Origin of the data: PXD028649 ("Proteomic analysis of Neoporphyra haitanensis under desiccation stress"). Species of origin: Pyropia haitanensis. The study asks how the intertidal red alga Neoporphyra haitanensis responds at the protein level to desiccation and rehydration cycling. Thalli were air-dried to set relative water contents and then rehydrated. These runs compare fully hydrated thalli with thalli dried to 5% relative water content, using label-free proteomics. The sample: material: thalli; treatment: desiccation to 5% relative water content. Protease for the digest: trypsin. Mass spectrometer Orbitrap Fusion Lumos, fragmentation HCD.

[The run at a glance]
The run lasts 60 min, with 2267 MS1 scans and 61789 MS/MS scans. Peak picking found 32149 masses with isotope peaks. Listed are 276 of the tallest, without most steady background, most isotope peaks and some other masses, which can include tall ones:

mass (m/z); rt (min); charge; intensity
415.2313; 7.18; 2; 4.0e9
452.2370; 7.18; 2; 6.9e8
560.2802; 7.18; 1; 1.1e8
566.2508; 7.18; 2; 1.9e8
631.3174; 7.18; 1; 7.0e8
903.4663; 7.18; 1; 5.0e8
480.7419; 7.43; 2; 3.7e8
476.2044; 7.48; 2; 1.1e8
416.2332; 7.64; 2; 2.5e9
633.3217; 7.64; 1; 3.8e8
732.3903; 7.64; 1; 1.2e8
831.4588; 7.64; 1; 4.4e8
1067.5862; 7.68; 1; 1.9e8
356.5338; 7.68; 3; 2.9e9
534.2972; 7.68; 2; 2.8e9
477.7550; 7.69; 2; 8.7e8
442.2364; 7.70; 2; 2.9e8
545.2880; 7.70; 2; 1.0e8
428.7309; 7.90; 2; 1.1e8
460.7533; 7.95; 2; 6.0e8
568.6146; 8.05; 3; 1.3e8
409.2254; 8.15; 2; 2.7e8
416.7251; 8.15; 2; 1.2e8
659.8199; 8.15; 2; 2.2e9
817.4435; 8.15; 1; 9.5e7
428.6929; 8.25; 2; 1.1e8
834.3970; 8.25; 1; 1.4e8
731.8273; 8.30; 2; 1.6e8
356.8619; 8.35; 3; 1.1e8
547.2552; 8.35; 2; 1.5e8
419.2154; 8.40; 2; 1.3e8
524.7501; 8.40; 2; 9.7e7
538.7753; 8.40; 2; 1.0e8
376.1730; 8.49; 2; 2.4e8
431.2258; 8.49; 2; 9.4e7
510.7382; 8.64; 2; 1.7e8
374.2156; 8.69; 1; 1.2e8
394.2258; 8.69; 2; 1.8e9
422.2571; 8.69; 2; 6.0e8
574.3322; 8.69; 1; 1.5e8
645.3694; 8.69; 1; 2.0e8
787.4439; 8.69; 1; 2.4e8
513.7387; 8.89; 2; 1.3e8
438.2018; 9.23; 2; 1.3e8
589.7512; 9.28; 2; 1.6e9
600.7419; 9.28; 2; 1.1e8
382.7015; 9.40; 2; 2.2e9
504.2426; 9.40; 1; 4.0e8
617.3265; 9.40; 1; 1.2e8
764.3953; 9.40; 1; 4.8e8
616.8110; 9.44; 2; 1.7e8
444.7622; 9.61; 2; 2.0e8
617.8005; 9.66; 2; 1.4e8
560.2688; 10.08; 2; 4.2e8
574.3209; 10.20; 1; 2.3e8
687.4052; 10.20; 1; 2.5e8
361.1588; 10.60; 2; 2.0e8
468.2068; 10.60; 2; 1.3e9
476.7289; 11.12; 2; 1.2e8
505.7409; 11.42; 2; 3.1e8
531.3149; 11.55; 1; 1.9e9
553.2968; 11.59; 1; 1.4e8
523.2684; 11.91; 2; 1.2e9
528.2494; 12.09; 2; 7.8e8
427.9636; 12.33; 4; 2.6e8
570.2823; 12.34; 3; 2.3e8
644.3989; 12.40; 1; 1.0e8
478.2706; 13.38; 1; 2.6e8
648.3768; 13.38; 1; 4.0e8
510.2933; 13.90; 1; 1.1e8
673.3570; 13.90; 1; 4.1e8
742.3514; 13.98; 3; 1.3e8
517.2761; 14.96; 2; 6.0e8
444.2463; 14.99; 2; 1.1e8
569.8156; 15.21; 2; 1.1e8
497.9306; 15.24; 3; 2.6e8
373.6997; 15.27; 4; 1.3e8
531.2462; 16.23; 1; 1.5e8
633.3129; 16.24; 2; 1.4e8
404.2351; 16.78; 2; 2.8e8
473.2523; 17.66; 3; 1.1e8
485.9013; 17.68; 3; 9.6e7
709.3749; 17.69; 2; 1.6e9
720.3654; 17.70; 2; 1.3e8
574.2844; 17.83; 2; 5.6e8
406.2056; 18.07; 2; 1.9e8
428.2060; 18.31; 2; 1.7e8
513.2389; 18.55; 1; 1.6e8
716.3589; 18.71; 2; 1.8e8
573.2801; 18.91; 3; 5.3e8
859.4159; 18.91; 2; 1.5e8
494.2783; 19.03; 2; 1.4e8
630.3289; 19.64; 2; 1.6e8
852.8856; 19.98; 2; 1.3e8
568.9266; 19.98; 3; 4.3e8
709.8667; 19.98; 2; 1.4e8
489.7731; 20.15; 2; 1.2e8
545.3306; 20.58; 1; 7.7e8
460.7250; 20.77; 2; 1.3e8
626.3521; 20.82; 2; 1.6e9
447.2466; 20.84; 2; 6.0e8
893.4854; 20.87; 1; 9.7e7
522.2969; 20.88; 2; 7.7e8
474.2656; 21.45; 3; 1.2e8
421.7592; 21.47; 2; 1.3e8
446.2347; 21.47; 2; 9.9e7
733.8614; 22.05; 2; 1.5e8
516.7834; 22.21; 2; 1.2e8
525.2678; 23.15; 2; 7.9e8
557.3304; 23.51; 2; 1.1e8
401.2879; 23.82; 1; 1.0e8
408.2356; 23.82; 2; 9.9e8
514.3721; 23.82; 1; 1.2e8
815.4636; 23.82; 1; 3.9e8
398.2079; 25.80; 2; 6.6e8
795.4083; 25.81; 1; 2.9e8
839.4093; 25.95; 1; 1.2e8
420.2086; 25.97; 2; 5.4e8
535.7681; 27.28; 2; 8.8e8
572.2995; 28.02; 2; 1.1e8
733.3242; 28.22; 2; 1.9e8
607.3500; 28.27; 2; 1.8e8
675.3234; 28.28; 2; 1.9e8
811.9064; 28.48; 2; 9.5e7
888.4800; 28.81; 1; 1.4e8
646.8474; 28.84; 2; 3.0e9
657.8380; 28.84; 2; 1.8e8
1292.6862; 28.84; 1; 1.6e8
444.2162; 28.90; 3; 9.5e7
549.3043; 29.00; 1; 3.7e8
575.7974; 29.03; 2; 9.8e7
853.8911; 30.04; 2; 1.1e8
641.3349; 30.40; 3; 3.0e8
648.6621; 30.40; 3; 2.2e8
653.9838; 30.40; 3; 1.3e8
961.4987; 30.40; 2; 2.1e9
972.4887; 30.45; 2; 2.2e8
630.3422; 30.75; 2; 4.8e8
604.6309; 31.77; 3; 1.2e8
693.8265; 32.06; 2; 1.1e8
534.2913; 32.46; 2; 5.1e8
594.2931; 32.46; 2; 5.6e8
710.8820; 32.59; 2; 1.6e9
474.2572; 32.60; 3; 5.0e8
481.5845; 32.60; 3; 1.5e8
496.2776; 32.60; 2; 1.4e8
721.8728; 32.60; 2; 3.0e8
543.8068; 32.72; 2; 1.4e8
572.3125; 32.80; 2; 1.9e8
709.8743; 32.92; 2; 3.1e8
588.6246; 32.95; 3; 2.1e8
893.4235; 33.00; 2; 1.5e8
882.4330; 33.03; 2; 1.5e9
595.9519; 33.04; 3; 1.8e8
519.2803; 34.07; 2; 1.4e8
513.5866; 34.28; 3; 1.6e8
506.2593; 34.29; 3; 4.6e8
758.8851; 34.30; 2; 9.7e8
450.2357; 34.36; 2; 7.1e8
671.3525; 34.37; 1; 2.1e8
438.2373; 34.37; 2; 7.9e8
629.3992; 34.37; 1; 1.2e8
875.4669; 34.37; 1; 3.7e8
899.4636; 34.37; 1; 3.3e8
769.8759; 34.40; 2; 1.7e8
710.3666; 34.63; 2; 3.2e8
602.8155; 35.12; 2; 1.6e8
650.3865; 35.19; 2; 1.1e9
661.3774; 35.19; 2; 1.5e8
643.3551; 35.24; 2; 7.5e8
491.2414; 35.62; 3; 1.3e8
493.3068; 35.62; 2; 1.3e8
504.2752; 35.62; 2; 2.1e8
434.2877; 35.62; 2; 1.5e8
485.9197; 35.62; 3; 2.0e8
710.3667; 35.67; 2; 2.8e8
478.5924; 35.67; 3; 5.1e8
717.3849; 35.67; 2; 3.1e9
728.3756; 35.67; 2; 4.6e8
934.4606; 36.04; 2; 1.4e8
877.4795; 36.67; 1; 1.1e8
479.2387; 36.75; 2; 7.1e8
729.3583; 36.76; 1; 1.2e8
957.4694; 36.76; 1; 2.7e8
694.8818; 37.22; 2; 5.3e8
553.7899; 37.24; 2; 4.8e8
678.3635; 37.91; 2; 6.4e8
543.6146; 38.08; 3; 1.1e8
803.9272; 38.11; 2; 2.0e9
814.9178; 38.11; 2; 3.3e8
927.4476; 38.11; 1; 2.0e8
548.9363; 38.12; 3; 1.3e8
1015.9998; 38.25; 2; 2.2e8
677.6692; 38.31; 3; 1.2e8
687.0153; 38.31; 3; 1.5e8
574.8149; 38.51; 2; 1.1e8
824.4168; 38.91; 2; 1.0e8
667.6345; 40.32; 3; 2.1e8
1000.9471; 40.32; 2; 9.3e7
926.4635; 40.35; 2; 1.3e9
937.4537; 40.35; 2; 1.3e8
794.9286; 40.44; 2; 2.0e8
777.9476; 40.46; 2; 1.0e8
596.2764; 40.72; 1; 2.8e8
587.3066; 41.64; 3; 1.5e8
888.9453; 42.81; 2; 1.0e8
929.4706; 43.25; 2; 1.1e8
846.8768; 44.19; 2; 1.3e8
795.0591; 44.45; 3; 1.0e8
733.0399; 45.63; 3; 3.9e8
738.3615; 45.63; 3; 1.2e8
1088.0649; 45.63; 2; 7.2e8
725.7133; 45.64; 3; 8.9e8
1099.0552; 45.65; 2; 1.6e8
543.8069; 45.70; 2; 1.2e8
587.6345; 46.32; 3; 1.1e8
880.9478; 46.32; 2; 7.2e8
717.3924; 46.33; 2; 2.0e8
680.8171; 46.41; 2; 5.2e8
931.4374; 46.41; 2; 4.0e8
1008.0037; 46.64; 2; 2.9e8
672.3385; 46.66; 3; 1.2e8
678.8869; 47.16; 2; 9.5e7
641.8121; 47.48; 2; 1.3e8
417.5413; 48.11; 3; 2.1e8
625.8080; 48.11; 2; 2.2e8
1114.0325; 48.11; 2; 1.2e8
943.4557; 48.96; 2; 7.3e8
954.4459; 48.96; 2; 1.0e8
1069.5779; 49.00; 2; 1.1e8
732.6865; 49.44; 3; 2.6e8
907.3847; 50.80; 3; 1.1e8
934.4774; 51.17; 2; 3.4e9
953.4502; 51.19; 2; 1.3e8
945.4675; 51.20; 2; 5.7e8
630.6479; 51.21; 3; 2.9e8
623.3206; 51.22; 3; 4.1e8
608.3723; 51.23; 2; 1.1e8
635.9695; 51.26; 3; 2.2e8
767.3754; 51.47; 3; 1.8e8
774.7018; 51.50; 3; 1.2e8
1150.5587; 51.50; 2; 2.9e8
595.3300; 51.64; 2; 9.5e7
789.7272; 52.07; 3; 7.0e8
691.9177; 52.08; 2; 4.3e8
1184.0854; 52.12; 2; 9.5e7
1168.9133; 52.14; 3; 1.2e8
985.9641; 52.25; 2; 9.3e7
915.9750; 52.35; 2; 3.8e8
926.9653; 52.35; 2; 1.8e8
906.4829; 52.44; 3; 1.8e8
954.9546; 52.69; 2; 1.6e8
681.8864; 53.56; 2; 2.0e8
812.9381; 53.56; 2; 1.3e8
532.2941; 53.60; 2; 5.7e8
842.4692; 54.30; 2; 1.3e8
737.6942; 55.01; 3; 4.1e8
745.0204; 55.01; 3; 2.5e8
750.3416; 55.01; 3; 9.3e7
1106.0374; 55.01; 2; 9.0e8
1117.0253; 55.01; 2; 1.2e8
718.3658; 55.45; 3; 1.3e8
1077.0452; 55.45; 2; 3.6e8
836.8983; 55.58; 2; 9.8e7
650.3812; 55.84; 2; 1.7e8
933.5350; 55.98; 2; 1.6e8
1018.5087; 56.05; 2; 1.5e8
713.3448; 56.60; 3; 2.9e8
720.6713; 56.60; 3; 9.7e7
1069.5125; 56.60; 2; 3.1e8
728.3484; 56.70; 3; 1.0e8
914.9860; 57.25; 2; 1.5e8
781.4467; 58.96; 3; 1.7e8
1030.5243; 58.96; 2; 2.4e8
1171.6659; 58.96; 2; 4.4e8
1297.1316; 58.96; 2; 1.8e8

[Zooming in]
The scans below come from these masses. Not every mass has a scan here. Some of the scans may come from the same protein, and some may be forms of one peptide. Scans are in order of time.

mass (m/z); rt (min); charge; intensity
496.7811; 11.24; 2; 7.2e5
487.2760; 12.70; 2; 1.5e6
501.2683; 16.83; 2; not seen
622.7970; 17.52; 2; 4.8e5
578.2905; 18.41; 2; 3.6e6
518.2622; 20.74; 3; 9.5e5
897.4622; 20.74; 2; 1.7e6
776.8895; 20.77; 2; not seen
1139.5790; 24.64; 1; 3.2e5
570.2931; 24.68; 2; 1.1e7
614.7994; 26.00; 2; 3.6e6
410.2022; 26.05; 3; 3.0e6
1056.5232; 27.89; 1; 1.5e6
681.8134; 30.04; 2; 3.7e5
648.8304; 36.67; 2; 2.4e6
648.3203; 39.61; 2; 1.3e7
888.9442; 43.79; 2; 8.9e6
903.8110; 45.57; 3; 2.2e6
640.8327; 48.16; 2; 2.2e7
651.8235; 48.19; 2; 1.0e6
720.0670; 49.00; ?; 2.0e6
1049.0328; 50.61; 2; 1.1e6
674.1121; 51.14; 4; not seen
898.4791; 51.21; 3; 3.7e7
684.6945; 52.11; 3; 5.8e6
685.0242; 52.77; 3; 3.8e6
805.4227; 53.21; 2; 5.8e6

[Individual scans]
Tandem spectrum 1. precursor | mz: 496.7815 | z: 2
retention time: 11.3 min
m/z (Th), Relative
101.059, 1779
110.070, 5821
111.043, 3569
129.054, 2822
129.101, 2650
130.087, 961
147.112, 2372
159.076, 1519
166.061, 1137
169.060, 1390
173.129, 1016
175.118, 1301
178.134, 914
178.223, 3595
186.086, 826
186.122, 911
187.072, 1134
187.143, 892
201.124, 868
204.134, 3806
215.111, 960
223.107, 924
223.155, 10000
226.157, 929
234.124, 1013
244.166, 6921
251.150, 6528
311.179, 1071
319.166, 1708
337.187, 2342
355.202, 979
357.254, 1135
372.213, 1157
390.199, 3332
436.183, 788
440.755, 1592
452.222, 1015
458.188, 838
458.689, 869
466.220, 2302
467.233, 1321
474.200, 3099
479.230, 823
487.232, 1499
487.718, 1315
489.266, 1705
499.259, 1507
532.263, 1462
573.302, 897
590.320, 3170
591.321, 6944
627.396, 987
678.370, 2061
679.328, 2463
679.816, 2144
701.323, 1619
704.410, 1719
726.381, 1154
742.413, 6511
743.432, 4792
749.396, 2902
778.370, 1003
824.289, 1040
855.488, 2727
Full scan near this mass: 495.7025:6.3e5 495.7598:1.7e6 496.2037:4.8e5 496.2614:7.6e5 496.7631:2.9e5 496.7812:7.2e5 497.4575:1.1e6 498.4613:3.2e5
What each peak is: 147.112: y1 +K, 244.166: y2 +P, 742.413: y8, 855.488: y9 +I, 251.150: b2 +HI, 678.370: b7, 749.396: b8 +A, 129.101: y1-18, 130.087: y1-17, 226.157: y2-18, 355.202: y4-17, 223.155: a2, 110.070: immonium H
Suggested sequence: HIN[Deamidated]ALAGAPK
Confidence in the match: 0.85
From: Uncharacterized protein (I4F81_000164, A0ACC3BJ79, Pyropia yezoensis)

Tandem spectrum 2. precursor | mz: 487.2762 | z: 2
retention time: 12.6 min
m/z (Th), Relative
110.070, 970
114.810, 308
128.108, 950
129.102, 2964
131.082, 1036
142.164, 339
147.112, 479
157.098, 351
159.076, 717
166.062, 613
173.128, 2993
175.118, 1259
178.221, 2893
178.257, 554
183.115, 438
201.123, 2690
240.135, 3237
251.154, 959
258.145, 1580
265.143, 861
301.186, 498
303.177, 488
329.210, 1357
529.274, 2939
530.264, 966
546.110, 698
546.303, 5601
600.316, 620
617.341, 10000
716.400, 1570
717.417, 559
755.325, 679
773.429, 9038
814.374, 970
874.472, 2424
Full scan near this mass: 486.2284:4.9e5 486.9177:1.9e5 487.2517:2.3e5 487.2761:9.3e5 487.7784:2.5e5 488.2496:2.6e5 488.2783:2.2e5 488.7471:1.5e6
What each peak is: 175.118: y1 +R, 546.303: y5, 617.341: y6 +A, 716.400: y7 +V, 773.429: y8 +G, 874.472: y9 +T, 201.123: b2 +VT, 258.145: b3 +G, 529.274: y5-17, 265.143: y5-17^2, 600.316: y6-17, 183.115: b2-18, 240.135: b3-18, 173.128: a2, 129.102: int(GV-28), 131.082: int(TG-28), 157.098: int(GV), 159.076: int(TG)
Suggested sequence: VTGVAGSLNR
Confidence in the match: 0.99
From: Uncharacterized protein (I4F81_006554, A0ACC3C2J1, Pyropia yezoensis)

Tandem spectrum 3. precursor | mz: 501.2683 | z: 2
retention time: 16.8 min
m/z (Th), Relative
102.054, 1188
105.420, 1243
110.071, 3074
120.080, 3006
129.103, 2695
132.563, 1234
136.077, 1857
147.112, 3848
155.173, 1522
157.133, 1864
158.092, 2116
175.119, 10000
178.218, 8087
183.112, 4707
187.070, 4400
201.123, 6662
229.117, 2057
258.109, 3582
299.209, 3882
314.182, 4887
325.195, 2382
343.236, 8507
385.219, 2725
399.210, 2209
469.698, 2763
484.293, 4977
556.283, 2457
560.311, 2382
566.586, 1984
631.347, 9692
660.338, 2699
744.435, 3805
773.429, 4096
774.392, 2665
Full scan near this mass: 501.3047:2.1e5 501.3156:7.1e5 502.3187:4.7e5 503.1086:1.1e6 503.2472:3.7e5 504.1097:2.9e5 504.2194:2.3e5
What each peak is: nothing assigned
Suggested sequence: no confident match

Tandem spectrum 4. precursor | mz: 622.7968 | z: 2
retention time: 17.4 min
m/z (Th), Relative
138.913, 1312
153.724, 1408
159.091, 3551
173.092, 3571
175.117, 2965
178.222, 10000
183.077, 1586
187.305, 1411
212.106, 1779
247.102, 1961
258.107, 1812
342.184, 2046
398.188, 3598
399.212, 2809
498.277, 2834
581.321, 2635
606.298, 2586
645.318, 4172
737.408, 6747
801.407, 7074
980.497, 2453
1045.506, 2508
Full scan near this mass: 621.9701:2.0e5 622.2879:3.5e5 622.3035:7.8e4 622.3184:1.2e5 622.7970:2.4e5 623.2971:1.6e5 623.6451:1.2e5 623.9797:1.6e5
What each peak is: 175.117: y1 +R, 399.212: y3 +SH, 498.277: y4 +V, 645.318: y5 +M[Oxidation], 801.407: y7 +GV, 258.107: b3 +EAG, 737.408: y7-64, 183.077: b2-18, 173.092: a2, 159.091: immonium W
Suggested sequence: EAGWGVM[Oxidation]VSHR
Confidence in the match: 0.99
From: Uncharacterized protein (I4F81_000164, A0ACC3BJ79, Pyropia yezoensis)

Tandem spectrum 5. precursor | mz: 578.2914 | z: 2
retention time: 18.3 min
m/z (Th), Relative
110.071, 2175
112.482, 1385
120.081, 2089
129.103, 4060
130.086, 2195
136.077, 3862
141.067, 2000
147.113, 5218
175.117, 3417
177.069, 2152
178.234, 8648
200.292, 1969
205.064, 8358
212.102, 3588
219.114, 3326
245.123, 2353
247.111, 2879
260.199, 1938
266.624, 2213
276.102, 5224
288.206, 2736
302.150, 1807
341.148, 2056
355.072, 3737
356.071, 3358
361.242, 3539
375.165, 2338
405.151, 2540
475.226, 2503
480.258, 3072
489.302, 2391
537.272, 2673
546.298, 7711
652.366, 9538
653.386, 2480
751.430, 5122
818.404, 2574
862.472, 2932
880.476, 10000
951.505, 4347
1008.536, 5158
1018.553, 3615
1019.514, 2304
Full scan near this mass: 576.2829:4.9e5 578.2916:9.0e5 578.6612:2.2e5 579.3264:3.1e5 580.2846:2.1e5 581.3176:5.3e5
What each peak is: 147.113: y1 +K, 260.199: y2 +L, 361.242: y3 +T, 489.302: y4 +Q, 652.366: y5 +Y, 751.430: y6 +V, 880.476: y7 +E, 951.505: y8 +A, 1008.536: y9 +G, 205.064: b2 +M[Oxidation]G, 276.102: b3 +A, 405.151: b4 +E, 129.103: y1-18, 130.086: y1-17, 862.472: y7-18, 141.067: b2-64, 212.102: b3-64, 341.148: b4-64, 177.069: a2, 136.077: immonium Y
Suggested sequence: M[Oxidation]GAEVYQTLK
Confidence in the match: 0.99
From: Uncharacterized protein (I4F81_000164, A0ACC3BJ79, Pyropia yezoensis)

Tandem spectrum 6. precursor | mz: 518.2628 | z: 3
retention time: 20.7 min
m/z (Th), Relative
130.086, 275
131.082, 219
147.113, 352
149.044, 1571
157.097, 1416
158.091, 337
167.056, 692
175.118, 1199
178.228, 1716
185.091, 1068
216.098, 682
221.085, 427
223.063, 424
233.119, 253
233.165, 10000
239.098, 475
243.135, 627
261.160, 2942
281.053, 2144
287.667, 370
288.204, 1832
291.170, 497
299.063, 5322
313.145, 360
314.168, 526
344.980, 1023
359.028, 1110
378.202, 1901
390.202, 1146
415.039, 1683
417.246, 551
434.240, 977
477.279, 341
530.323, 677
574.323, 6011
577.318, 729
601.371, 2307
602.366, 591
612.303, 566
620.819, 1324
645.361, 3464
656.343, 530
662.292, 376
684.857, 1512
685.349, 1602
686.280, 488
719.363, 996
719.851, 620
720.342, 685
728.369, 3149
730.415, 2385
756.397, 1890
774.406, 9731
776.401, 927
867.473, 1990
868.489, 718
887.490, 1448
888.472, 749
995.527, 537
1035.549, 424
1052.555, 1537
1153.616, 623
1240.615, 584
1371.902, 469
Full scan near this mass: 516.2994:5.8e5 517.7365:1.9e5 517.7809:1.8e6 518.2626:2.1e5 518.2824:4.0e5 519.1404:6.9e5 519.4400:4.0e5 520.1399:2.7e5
What each peak is: 175.118: y1 +R, 288.204: y2 +L, 417.246: y3 +E, 530.323: y4 +L, 601.371: y5 +A, 730.415: y6 +E, 867.473: y7 +H, 434.240: y7^2, 995.527: y8 +Q, 1052.555: y9 +G, 1153.616: y10 +T, 1240.615: y11 +S, 620.819: y11^2, 656.343: y12^2 +A, 684.857: y13^2 +G, 728.369: y14^2 +S, 185.091: b2 +PS, 313.145: b4 +GA, 158.091: y1-17, 612.303: y11-17^2, 719.363: y14-18^2, 719.851: y14-17^2, 157.097: a2, 216.098: int(SGA)
Suggested sequence: PSGASTGQHEALELR
Confidence in the match: 0.99
From: Uncharacterized protein (I4F81_000164, A0ACC3BJ79, Pyropia yezoensis)

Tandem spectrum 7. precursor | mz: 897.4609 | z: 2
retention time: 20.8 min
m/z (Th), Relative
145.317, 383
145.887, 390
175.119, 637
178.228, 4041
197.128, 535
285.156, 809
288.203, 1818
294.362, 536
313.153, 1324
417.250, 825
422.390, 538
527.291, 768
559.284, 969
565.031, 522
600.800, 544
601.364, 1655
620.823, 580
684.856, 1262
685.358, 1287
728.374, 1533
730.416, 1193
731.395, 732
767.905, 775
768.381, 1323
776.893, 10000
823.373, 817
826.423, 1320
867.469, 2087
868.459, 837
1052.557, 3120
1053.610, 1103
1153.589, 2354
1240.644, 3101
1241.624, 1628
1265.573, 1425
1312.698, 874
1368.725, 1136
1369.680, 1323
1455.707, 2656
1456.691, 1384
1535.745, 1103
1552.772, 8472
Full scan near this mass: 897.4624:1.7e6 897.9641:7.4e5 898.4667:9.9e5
Against scan 6, this peptide measures about 241.14 Da heavier. The two peak together, so the shorter may have broken off the longer in the ion source. Shared peaks include that scan's y3, y5, y6, y7, y9, y11^2, y13^2 and y14^2.
What each peak is: 175.119: y1 +R, 288.203: y2 +L, 417.250: y3 +E, 601.364: y5 +AL, 730.416: y6 +E, 867.469: y7 +H, 1052.557: y9 +GQ, 1153.589: y10 +T, 1240.644: y11 +S, 620.823: y11^2, 684.856: y13^2 +GA, 1455.707: y14 +S, 728.374: y14^2, 1552.772: y15 +P, 776.893: y15^2, 826.423: y16^2 +V, 1535.745: y15-17, 768.381: y15-17^2, 197.128: int(VP), 313.153: int(PSGA), 685.358: y13^2 M+1
Suggested sequence: AAVPSGASTGQHEALELR
Confidence in the match: 0.99
From: Uncharacterized protein (I4F81_000164, A0ACC3BJ79, Pyropia yezoensis)

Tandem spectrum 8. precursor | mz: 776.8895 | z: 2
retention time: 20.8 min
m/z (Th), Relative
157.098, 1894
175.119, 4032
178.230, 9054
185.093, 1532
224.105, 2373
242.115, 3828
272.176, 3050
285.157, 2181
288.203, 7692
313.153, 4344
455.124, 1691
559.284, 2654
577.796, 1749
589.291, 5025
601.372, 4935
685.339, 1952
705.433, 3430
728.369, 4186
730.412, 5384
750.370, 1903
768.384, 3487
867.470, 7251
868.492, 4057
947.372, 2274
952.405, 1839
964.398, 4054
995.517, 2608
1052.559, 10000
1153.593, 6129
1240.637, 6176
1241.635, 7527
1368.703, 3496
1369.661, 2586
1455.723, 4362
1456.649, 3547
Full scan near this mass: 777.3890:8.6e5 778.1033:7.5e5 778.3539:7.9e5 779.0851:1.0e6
The same neutral mass as scan 6, in a different charge state and at about the same time. Shared peaks include scan 6's y5, y6, y7, y8, y9, y10, y11 and y14^2.
What each peak is: 175.119: y1 +R, 288.203: y2 +L, 601.372: y5 +ALE, 730.412: y6 +E, 867.470: y7 +H, 995.517: y8 +Q, 1052.559: y9 +G, 1153.593: y10 +T, 1240.637: y11 +S, 1368.703: y13 +GA, 1455.723: y14 +S, 728.369: y14^2, 185.093: b2 +PS, 242.115: b3 +G, 313.153: b4 +A, 952.405: b10, 224.105: b3-18, 157.098: a2, 285.157: a4, 768.384: p-17^2, 1241.635: y11 M+1
Suggested sequence: PSGASTGQHEALELR
Confidence in the match: 0.99
From: Uncharacterized protein (I4F81_000164, A0ACC3BJ79, Pyropia yezoensis)

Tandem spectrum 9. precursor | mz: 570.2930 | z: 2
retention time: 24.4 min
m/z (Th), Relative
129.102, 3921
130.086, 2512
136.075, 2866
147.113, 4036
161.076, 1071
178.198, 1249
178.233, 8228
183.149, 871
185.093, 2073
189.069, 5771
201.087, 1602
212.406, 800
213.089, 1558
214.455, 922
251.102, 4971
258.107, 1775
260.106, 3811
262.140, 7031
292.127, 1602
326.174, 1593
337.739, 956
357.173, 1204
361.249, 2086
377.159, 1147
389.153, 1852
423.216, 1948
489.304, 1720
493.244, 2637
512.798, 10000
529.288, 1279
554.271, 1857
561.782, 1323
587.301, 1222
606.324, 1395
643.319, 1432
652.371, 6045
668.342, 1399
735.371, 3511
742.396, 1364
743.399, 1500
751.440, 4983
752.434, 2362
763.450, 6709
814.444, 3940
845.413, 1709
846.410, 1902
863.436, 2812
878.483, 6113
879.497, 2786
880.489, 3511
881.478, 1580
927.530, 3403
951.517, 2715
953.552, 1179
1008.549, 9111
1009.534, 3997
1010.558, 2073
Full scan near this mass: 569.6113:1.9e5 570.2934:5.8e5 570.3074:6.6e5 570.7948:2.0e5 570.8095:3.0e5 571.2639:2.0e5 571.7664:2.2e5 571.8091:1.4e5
Against scan 5, the neutral mass is about 16.00 Da lighter. Shared peaks include that scan's y1, y3, y4, y5, y6, y7, y8 and y9. Shifted by that mass: that scan's b2 to 189.069, b3 to 260.106, b4 to 389.153.
What each peak is: 147.113: y1 +K, 361.249: y3 +TL, 489.304: y4 +Q, 652.371: y5 +Y, 751.440: y6 +V, 880.489: y7 +E, 951.517: y8 +A, 1008.549: y9 +G, 189.069: b2 +MG, 260.106: b3 +A, 389.153: b4 +E, 129.102: y1-18, 130.086: y1-17, 863.436: y7-17, 161.076: a2, 561.782: p-17^2, 136.075: immonium Y
Suggested sequence: MGAEVYQTLK
Confidence in the match: 0.99
From: Uncharacterized protein (I4F81_000164, A0ACC3BJ79, Pyropia yezoensis)

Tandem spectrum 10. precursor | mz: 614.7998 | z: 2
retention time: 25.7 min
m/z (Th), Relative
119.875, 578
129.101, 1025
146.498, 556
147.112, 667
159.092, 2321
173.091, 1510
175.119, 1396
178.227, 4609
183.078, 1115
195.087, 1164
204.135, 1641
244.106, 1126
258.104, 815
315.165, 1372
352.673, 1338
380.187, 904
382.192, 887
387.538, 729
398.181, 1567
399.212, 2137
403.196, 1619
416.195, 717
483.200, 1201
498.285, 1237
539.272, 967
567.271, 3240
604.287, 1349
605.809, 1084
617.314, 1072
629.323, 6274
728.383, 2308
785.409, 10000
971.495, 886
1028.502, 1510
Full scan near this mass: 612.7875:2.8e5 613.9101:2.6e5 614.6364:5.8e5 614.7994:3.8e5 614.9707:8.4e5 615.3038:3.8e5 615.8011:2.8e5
Against scan 4, the neutral mass is about 15.99 Da lighter. Recurring here: that scan's b3, y1, y3 and y4. Moved by the same mass: scan 4's y5 to 629.323, y7 to 785.409.
What each peak is: 175.119: y1 +R, 399.212: y3 +SH, 498.285: y4 +V, 629.323: y5 +M, 315.165: y5^2, 728.383: y6 +V, 785.409: y7 +G, 971.495: y8 +W, 1028.502: y9 +G, 258.104: b3 +EAG, 183.078: b2-18, 483.200: b5-18, 173.091: a2, 159.092: immonium W
Suggested sequence: EAGWGVMVSHR
Confidence in the match: 0.99
From: Uncharacterized protein (I4F81_000164, A0ACC3BJ79, Pyropia yezoensis)

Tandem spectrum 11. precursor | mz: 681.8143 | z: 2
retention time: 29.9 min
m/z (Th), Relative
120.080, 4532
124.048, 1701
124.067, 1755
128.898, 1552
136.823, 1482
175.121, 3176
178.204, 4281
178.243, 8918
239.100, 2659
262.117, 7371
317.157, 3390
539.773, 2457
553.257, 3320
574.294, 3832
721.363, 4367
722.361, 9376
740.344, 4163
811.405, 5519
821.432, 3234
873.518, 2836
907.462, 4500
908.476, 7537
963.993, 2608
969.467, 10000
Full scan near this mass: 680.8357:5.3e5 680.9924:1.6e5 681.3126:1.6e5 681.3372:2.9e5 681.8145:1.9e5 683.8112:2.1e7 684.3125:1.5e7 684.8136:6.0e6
What each peak is: 175.121: y1 +R, 740.344: y6, 811.405: y7 +A, 969.467: y9 +GT, 262.117: b3 +FGG, 722.361: y6-18, 120.080: immonium F
Suggested sequence: FGGMGTATFSTER as its M+1 isotope
Confidence in the match: 0.85
From: Uncharacterized protein (I4F81_009482, A0ACC3C9T3, Pyropia yezoensis)

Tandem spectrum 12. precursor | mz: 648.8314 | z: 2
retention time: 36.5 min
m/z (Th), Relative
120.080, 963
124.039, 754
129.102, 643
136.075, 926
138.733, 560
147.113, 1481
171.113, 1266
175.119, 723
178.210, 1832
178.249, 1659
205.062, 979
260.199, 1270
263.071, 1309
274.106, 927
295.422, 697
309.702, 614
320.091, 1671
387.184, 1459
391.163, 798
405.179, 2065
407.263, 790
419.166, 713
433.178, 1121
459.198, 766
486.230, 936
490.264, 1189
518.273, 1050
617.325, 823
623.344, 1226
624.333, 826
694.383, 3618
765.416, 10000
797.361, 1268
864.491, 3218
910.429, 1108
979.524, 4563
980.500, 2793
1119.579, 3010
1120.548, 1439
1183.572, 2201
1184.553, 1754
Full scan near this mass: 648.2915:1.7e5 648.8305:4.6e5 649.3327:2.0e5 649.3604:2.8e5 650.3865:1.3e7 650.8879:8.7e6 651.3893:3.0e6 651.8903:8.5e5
What each peak is: 147.113: y1 +K, 260.199: y2 +L, 407.263: y3 +F, 623.344: y5 +SE, 694.383: y6 +A, 765.416: y7 +A, 864.491: y8 +V, 979.524: y9 +D, 490.264: y9^2, 1183.572: y11 +GM[Oxidation], 171.113: b2 +IG, 433.178: b4 +M[Oxidation]D, 129.102: y1-18, 1119.579: y11-64, 263.071: int(M[Oxidation]D), 320.091: int(GM[Oxidation]D), 419.166: int(GM[Oxidation]DV), 120.080: immonium F
Suggested sequence: IGM[Oxidation]DVAASEFLK
Confidence in the match: 0.99
From: Uncharacterized protein (I4F81_000164, A0ACC3BJ79, Pyropia yezoensis)

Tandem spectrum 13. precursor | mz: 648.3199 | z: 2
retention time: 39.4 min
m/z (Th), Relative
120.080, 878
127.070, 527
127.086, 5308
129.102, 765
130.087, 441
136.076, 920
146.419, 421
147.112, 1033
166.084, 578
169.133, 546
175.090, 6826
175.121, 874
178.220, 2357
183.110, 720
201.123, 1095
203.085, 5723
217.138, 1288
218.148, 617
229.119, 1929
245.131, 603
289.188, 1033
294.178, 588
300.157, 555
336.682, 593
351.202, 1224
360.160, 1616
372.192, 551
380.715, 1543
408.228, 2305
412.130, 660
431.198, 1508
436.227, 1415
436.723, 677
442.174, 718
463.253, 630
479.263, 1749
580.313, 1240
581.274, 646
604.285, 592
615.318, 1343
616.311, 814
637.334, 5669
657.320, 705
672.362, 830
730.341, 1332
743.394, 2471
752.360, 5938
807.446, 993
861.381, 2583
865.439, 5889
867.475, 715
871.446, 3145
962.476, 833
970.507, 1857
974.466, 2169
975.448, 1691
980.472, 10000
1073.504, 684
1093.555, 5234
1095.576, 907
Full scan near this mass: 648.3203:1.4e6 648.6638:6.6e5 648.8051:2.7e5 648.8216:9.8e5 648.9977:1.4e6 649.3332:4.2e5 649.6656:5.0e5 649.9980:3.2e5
What each peak is: 147.112: y1 +K, 294.178: y2 +F, 351.202: y3 +G, 408.228: y4 +G, 479.263: y5 +A, 580.313: y6 +T, 637.334: y7 +G, 752.360: y8 +D, 865.439: y9 +L, 980.472: y10 +D, 1093.555: y11 +I, 203.085: b2 +AM, 431.198: b4 +ID, 129.102: y1-18, 130.087: y1-17, 962.476: y10-18, 604.285: y12-17^2, 175.090: a2, 201.123: int(ID-28), 217.138: int(MI-28), 229.119: int(ID), 245.131: int(MI), 360.160: int(MID), 120.080: immonium F
Suggested sequence: AMIDLDGTAGGFK
Confidence in the match: 0.99
From: Uncharacterized protein (I4F81_000164, A0ACC3BJ79, Pyropia yezoensis)
Apparently also in the isolation window: VM[Oxidation]RPATAQVLMDYYAAK (3+, m/z 648.66): 289.188: y3, 615.318: y5, 730.341: y6, 743.394: b7, 861.381: y7, 871.446: b8, 974.466: y8

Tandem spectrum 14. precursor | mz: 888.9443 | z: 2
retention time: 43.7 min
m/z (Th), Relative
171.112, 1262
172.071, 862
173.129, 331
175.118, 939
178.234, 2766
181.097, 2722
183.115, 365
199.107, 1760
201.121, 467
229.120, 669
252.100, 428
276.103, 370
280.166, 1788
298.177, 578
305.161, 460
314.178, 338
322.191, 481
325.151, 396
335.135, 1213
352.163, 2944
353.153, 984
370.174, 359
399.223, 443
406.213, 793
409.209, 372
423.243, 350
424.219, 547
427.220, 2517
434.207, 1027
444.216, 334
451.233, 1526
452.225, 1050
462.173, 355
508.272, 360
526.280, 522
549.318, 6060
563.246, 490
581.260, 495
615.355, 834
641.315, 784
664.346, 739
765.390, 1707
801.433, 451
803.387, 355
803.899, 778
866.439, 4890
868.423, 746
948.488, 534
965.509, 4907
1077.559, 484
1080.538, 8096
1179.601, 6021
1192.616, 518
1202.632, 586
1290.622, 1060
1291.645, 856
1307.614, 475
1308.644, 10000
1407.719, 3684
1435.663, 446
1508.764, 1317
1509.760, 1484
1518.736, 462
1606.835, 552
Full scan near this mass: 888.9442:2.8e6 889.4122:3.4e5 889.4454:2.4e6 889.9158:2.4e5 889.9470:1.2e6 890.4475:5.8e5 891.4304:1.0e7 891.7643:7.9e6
What each peak is: nothing assigned
Suggested sequence: no peptide assigned

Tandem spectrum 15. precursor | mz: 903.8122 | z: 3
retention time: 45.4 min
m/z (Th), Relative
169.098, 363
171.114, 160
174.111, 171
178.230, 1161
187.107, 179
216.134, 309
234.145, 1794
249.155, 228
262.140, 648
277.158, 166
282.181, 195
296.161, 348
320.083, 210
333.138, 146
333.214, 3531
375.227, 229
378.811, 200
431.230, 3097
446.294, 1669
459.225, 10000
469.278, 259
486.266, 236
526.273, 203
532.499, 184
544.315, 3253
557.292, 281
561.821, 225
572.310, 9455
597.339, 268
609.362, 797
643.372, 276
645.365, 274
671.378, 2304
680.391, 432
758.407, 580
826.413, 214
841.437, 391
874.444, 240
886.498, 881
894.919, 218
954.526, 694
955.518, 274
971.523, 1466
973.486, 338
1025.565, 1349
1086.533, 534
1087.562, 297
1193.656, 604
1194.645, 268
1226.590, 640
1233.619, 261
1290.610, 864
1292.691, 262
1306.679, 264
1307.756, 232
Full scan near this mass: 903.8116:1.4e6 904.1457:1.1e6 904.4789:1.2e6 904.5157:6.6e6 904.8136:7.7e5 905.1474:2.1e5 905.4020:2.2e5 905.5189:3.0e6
What each peak is: nothing assigned
Suggested sequence: unknown

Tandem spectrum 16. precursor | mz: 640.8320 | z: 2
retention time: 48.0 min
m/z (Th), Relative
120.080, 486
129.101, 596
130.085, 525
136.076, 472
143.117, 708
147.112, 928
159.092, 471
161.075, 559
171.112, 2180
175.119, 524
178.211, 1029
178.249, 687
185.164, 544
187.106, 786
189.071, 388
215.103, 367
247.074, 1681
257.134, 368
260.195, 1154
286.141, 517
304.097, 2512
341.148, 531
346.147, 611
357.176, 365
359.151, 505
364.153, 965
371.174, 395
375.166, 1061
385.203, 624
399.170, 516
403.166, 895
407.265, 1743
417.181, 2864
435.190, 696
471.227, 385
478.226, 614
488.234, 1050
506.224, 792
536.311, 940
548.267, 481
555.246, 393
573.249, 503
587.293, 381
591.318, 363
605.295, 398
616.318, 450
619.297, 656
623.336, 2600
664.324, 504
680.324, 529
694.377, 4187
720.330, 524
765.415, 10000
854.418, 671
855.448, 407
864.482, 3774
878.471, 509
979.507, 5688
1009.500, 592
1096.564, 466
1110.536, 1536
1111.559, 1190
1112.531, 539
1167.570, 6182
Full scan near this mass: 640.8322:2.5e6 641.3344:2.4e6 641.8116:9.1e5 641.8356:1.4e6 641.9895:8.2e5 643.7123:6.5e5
Compared with scan 12, the neutral mass is about 16.00 Da lighter. Shared peaks include scan 12's y1, y2, y3, y5, y6, y7, y8 and y9. Shifted by that mass: that scan's b4 to 417.181, y11 to 1167.570.
What each peak is: 147.112: y1 +K, 260.195: y2 +L, 407.265: y3 +F, 536.311: y4 +E, 623.336: y5 +S, 694.377: y6 +A, 765.415: y7 +A, 864.482: y8 +V, 979.507: y9 +D, 1110.536: y10 +M, 1167.570: y11 +G, 171.112: b2 +IG, 417.181: b4 +MD, 587.293: b6 +VA, 129.101: y1-18, 130.085: y1-17, 399.170: b4-18, 143.117: a2, 161.075: int(GM-28), 187.106: int(DV-28), 189.071: int(GM), 215.103: int(DV), 247.074: int(MD), 286.141: int(DVA), 304.097: int(GMD), 357.176: int(DVAA), 364.153: int(SEF), 403.166: int(GMDV), 435.190: int(ASEF), 120.080: immonium F
Suggested sequence: IGMDVAASEFLK
Confidence in the match: 0.99
From: Uncharacterized protein (I4F81_000164, A0ACC3BJ79, Pyropia yezoensis)

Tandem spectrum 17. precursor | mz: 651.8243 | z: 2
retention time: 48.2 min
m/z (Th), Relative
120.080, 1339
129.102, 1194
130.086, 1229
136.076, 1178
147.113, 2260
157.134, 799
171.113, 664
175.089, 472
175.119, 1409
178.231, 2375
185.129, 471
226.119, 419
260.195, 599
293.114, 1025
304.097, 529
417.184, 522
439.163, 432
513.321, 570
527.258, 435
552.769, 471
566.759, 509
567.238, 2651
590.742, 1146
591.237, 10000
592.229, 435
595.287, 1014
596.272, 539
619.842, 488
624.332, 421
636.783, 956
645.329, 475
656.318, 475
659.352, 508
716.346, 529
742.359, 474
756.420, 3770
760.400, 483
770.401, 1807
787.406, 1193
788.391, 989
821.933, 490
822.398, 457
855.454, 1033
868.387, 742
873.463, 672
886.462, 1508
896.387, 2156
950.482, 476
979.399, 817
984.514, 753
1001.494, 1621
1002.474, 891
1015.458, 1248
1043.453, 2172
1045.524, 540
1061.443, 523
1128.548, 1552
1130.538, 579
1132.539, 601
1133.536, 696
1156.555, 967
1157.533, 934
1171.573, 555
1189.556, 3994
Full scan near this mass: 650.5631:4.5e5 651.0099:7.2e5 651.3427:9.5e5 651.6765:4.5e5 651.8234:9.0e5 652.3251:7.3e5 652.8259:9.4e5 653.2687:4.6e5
Relative to scan 16, this peptide measures about 21.98 Da heavier. The peaks in common include scan 16's b2, b4, y1 and y2. Shifted by that mass: scan 16's y5 to 645.329, y6 to 716.346, y7 to 787.406, y8 to 886.462, y9 to 1001.494.
What each peak is: 147.113: y1 +K, 260.195: y2 +L, 645.329: y5 +SE[Cation:Na]F, 716.346: y6 +A, 787.406: y7 +A, 886.462: y8 +V, 1001.494: y9 +D, 1132.539: y10 +M, 566.759: y10^2, 1189.556: y11 +G, 595.287: y11^2, 171.113: b2 +IG, 417.184: b4 +MD, 896.387: b9, 1043.453: b10 +F, 129.102: y1-18, 130.086: y1-17, 868.387: a9, 1015.458: a10, 304.097: int(GMD), 120.080: immonium F, 1133.536: y10 M+1
Suggested sequence: IGMDVAASEFLK with a sodium ion in place of a proton (+21.982 Da); the site is not settled
Confidence in the match: 0.90
From: Uncharacterized protein (I4F81_000164, A0ACC3BJ79, Pyropia yezoensis)

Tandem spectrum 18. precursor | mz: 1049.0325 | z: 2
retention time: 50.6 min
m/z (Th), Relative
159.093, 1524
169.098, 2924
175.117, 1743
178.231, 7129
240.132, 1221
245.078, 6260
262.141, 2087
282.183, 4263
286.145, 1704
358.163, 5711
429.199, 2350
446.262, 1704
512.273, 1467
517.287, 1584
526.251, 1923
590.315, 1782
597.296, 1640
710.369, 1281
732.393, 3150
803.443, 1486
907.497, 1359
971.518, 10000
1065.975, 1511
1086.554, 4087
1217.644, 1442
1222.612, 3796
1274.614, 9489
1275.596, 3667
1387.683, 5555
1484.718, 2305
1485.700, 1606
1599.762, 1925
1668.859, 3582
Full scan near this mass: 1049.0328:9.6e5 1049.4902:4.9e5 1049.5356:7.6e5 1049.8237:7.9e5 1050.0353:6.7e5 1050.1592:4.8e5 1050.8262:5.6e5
What each peak is: nothing assigned
Suggested sequence: none found

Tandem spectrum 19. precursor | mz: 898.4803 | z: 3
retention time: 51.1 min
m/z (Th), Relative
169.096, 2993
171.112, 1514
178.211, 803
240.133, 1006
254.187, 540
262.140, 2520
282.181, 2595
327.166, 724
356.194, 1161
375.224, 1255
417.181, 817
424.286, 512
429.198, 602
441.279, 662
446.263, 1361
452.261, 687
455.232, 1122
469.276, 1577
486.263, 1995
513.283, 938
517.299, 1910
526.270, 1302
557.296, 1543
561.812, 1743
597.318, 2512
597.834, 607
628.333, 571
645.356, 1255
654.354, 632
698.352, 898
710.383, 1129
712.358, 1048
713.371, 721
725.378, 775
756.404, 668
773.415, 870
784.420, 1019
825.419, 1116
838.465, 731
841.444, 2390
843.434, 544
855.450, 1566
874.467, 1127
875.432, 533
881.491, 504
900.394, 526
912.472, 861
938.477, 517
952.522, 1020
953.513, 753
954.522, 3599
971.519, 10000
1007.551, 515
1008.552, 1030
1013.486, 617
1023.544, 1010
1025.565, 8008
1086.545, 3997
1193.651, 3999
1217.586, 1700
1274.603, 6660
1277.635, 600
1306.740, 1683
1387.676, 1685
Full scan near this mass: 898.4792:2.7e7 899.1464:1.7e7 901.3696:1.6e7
What each peak is: nothing assigned
Suggested sequence: no reliable match

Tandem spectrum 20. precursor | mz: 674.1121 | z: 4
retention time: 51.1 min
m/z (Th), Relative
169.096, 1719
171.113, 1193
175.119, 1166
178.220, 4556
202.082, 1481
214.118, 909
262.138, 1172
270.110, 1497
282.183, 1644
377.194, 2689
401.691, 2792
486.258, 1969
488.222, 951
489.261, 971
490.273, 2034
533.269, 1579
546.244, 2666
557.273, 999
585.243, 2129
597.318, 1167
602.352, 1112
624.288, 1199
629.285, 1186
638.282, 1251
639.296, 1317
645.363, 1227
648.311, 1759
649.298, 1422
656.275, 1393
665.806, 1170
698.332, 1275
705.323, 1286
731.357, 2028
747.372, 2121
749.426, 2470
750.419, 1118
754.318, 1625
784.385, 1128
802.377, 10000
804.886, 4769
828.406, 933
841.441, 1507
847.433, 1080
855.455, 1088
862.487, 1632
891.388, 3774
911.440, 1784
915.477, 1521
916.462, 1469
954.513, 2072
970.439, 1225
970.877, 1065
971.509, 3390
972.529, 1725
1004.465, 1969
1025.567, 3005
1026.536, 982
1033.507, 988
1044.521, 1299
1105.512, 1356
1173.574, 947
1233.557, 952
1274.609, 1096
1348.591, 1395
What each peak is: nothing assigned
Suggested sequence: none found

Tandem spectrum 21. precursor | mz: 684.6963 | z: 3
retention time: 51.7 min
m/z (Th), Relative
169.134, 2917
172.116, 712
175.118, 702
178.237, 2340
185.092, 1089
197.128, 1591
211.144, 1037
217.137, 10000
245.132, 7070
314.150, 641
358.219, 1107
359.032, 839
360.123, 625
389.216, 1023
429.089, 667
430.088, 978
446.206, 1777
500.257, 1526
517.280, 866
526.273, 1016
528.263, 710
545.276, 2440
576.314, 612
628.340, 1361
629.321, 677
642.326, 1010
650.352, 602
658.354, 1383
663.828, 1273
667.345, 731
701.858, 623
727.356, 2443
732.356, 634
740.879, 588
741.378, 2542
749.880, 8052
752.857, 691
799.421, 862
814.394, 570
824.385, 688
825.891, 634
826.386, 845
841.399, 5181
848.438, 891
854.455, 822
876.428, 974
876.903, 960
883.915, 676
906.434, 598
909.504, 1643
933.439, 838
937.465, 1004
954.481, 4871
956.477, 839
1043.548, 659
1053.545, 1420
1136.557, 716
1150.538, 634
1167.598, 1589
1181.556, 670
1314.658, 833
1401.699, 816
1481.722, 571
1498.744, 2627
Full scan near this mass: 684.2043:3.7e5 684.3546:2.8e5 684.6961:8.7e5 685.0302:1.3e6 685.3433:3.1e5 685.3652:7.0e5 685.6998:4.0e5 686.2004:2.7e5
What each peak is: 389.216: y4, 526.273: y5 +H, 727.356: y8 +GGS, 841.399: y9 +N, 954.481: y10 +I, 1053.545: y11 +V, 1167.598: y12 +N, 1314.658: y13 +F, 1401.699: y14 +S, 1498.744: y15 +P, 749.880: y15^2, 799.421: y16^2 +V, 245.132: b2 +ML, 358.219: b3 +L, 824.385: y9-17, 937.465: y10-17, 1481.722: y15-17, 740.879: y15-18^2, 741.378: y15-17^2, 217.137: a2, 169.134: int(PV-28), 185.092: int(PS), 197.128: int(PV), 211.144: int(LP), 446.206: int(PSFN), 545.276: int(PSFNV), 642.326: int(PVPSFN)
Suggested sequence: MLLPVPSFNVINGGSHAGNK
Confidence in the match: 0.99
From: Uncharacterized protein (I4F81_000164, A0ACC3BJ79, Pyropia yezoensis)

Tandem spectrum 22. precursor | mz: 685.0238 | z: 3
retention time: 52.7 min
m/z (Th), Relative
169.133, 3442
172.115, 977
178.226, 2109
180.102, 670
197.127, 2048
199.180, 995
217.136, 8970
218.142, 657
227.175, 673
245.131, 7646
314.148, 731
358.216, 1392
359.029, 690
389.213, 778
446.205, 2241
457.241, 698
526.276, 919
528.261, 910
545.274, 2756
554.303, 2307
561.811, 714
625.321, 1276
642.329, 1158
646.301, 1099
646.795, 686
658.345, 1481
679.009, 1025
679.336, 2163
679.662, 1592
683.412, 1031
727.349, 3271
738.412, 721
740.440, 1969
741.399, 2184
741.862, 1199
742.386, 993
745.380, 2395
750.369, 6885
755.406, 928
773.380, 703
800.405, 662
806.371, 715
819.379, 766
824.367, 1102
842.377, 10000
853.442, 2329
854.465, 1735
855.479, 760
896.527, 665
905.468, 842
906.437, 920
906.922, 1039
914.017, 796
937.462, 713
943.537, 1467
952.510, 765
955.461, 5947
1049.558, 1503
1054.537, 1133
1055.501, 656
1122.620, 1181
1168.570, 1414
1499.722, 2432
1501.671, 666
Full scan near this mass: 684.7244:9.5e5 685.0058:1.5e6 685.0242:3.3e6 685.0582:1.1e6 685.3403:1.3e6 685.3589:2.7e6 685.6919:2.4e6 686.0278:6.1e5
Relative to scan 21, this peptide measures about 0.98 Da heavier. Recurring here: scan 21's b2, b3, y4, y5 and y8. Shifted by that mass: scan 21's y9 to 842.377, y10 to 955.461, y11 to 1054.537, y12 to 1168.570, y15 to 1499.722.
What each peak is: 389.213: y4, 526.276: y5 +H, 727.349: y8 +GGS, 842.377: y9 +N[Deamidated], 955.461: y10 +I, 1054.537: y11 +V, 1168.570: y12 +N, 1499.722: y15 +PSF, 750.369: y15^2, 245.131: b2 +ML, 358.216: b3 +L, 738.412: b7, 824.367: y9-18, 937.462: y10-18, 741.862: y15-17^2, 952.510: y19-18^2, 217.136: a2, 679.009: p-18^3, 679.336: p-17^3, 169.133: int(PV-28), 197.127: int(PV), 199.180: int(LL-28), 227.175: int(LL), 446.205: int(PSFN), 545.274: int(PSFNV), 642.329: int(PVPSFN)
Suggested sequence: MLLPVPSFNVIN[Deamidated]GGSHAGNK
Confidence in the match: 0.99
From: Uncharacterized protein (I4F81_000164, A0ACC3BJ79, Pyropia yezoensis)

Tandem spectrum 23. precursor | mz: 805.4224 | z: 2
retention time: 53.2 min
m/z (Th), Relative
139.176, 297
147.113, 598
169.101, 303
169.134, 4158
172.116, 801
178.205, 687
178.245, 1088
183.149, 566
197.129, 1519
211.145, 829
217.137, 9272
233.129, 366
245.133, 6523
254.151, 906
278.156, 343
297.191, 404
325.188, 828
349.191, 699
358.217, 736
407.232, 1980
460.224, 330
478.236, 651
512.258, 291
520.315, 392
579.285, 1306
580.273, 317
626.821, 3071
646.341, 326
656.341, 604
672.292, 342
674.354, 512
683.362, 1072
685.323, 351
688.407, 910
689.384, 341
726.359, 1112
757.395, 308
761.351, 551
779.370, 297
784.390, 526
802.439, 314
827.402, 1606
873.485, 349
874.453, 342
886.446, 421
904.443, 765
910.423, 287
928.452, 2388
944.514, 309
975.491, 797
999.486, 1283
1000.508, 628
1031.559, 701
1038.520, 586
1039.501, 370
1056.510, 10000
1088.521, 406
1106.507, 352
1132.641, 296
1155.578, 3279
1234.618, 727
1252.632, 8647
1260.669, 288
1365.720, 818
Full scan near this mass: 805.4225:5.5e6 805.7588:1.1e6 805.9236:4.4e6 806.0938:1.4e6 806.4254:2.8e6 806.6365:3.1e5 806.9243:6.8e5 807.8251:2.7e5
What each peak is: 147.113: y1 +K, 278.156: y2 +M, 349.191: y3 +A, 478.236: y4 +E, 579.285: y5 +T, 726.359: y6 +F, 827.402: y7 +T, 928.452: y8 +T, 999.486: y9 +A, 1056.510: y10 +G, 1155.578: y11 +V, 1252.632: y12 +P, 626.821: y12^2, 1365.720: y13 +L, 683.362: y13^2, 245.133: b2 +MI, 358.217: b3 +L, 1031.559: b10, 460.224: y4-18, 1234.618: y12-18, 674.354: y13-18^2, 217.137: a2, 169.134: int(PV-28), 183.149: int(LP-28), 197.129: int(PV), 211.145: int(LP), 254.151: int(PVG), 325.188: int(PVGA)
Suggested sequence: MILPVGATTFTEAMK
Confidence in the match: 0.99
From: Uncharacterized protein (I4F81_000164, A0ACC3BJ79, Pyropia yezoensis)

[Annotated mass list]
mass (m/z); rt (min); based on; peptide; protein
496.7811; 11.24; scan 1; HIN[Deamidated]ALAGAPK; Uncharacterized protein (A0ACC3BJ79)
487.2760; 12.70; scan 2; VTGVAGSLNR; Uncharacterized protein (A0ACC3C2J1)
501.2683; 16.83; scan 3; unknown; -
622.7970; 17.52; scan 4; EAGWGVM[Oxidation]VSHR; Uncharacterized protein (A0ACC3BJ79)
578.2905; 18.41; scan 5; M[Oxidation]GAEVYQTLK; Uncharacterized protein (A0ACC3BJ79)
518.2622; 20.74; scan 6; PSGASTGQHEALELR; Uncharacterized protein (A0ACC3BJ79)
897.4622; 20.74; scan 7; AAVPSGASTGQHEALELR; Uncharacterized protein (A0ACC3BJ79)
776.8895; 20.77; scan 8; PSGASTGQHEALELR; Uncharacterized protein (A0ACC3BJ79)
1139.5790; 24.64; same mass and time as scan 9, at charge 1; MGAEVYQTLK; Uncharacterized protein (A0ACC3BJ79)
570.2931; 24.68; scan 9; MGAEVYQTLK; Uncharacterized protein (A0ACC3BJ79)
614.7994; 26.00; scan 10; EAGWGVMVSHR; Uncharacterized protein (A0ACC3BJ79)
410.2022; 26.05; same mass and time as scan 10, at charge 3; EAGWGVMVSHR; Uncharacterized protein (A0ACC3BJ79)
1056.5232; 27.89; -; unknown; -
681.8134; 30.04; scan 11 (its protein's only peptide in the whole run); FGGMGTATFSTER as its M+1 isotope; Uncharacterized protein (A0ACC3C9T3) (rests on one peptide)
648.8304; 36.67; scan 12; IGM[Oxidation]DVAASEFLK; Uncharacterized protein (A0ACC3BJ79)
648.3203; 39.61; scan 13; AMIDLDGTAGGFK; Uncharacterized protein (A0ACC3BJ79)
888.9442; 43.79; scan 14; unknown; -
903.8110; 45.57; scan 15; unknown; -
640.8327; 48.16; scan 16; IGMDVAASEFLK; Uncharacterized protein (A0ACC3BJ79)
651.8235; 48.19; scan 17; IGMDVAASEFLK with a sodium ion in place of a proton (+21.982 Da) (unlocalised); Uncharacterized protein (A0ACC3BJ79)
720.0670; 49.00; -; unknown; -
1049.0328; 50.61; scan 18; unknown; -
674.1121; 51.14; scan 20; unknown; -
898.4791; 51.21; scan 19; unknown; -
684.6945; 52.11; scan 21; MLLPVPSFNVINGGSHAGNK; Uncharacterized protein (A0ACC3BJ79)
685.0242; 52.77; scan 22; MLLPVPSFNVIN[Deamidated]GGSHAGNK; Uncharacterized protein (A0ACC3BJ79)
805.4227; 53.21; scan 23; MILPVGATTFTEAMK; Uncharacterized protein (A0ACC3BJ79)

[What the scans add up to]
- Scans 1, 4, 5, 6, 7, 8, 9, 10, 12, 13, 16, 17, 21, 22 and 23: 9 peptides of Uncharacterized protein (I4F81_000164, A0ACC3BJ79, Pyropia yezoensis). These scans cover residues 43-60, 101-113, 143-172, 179-203, 252-263 and 375-385 of its 447 residues.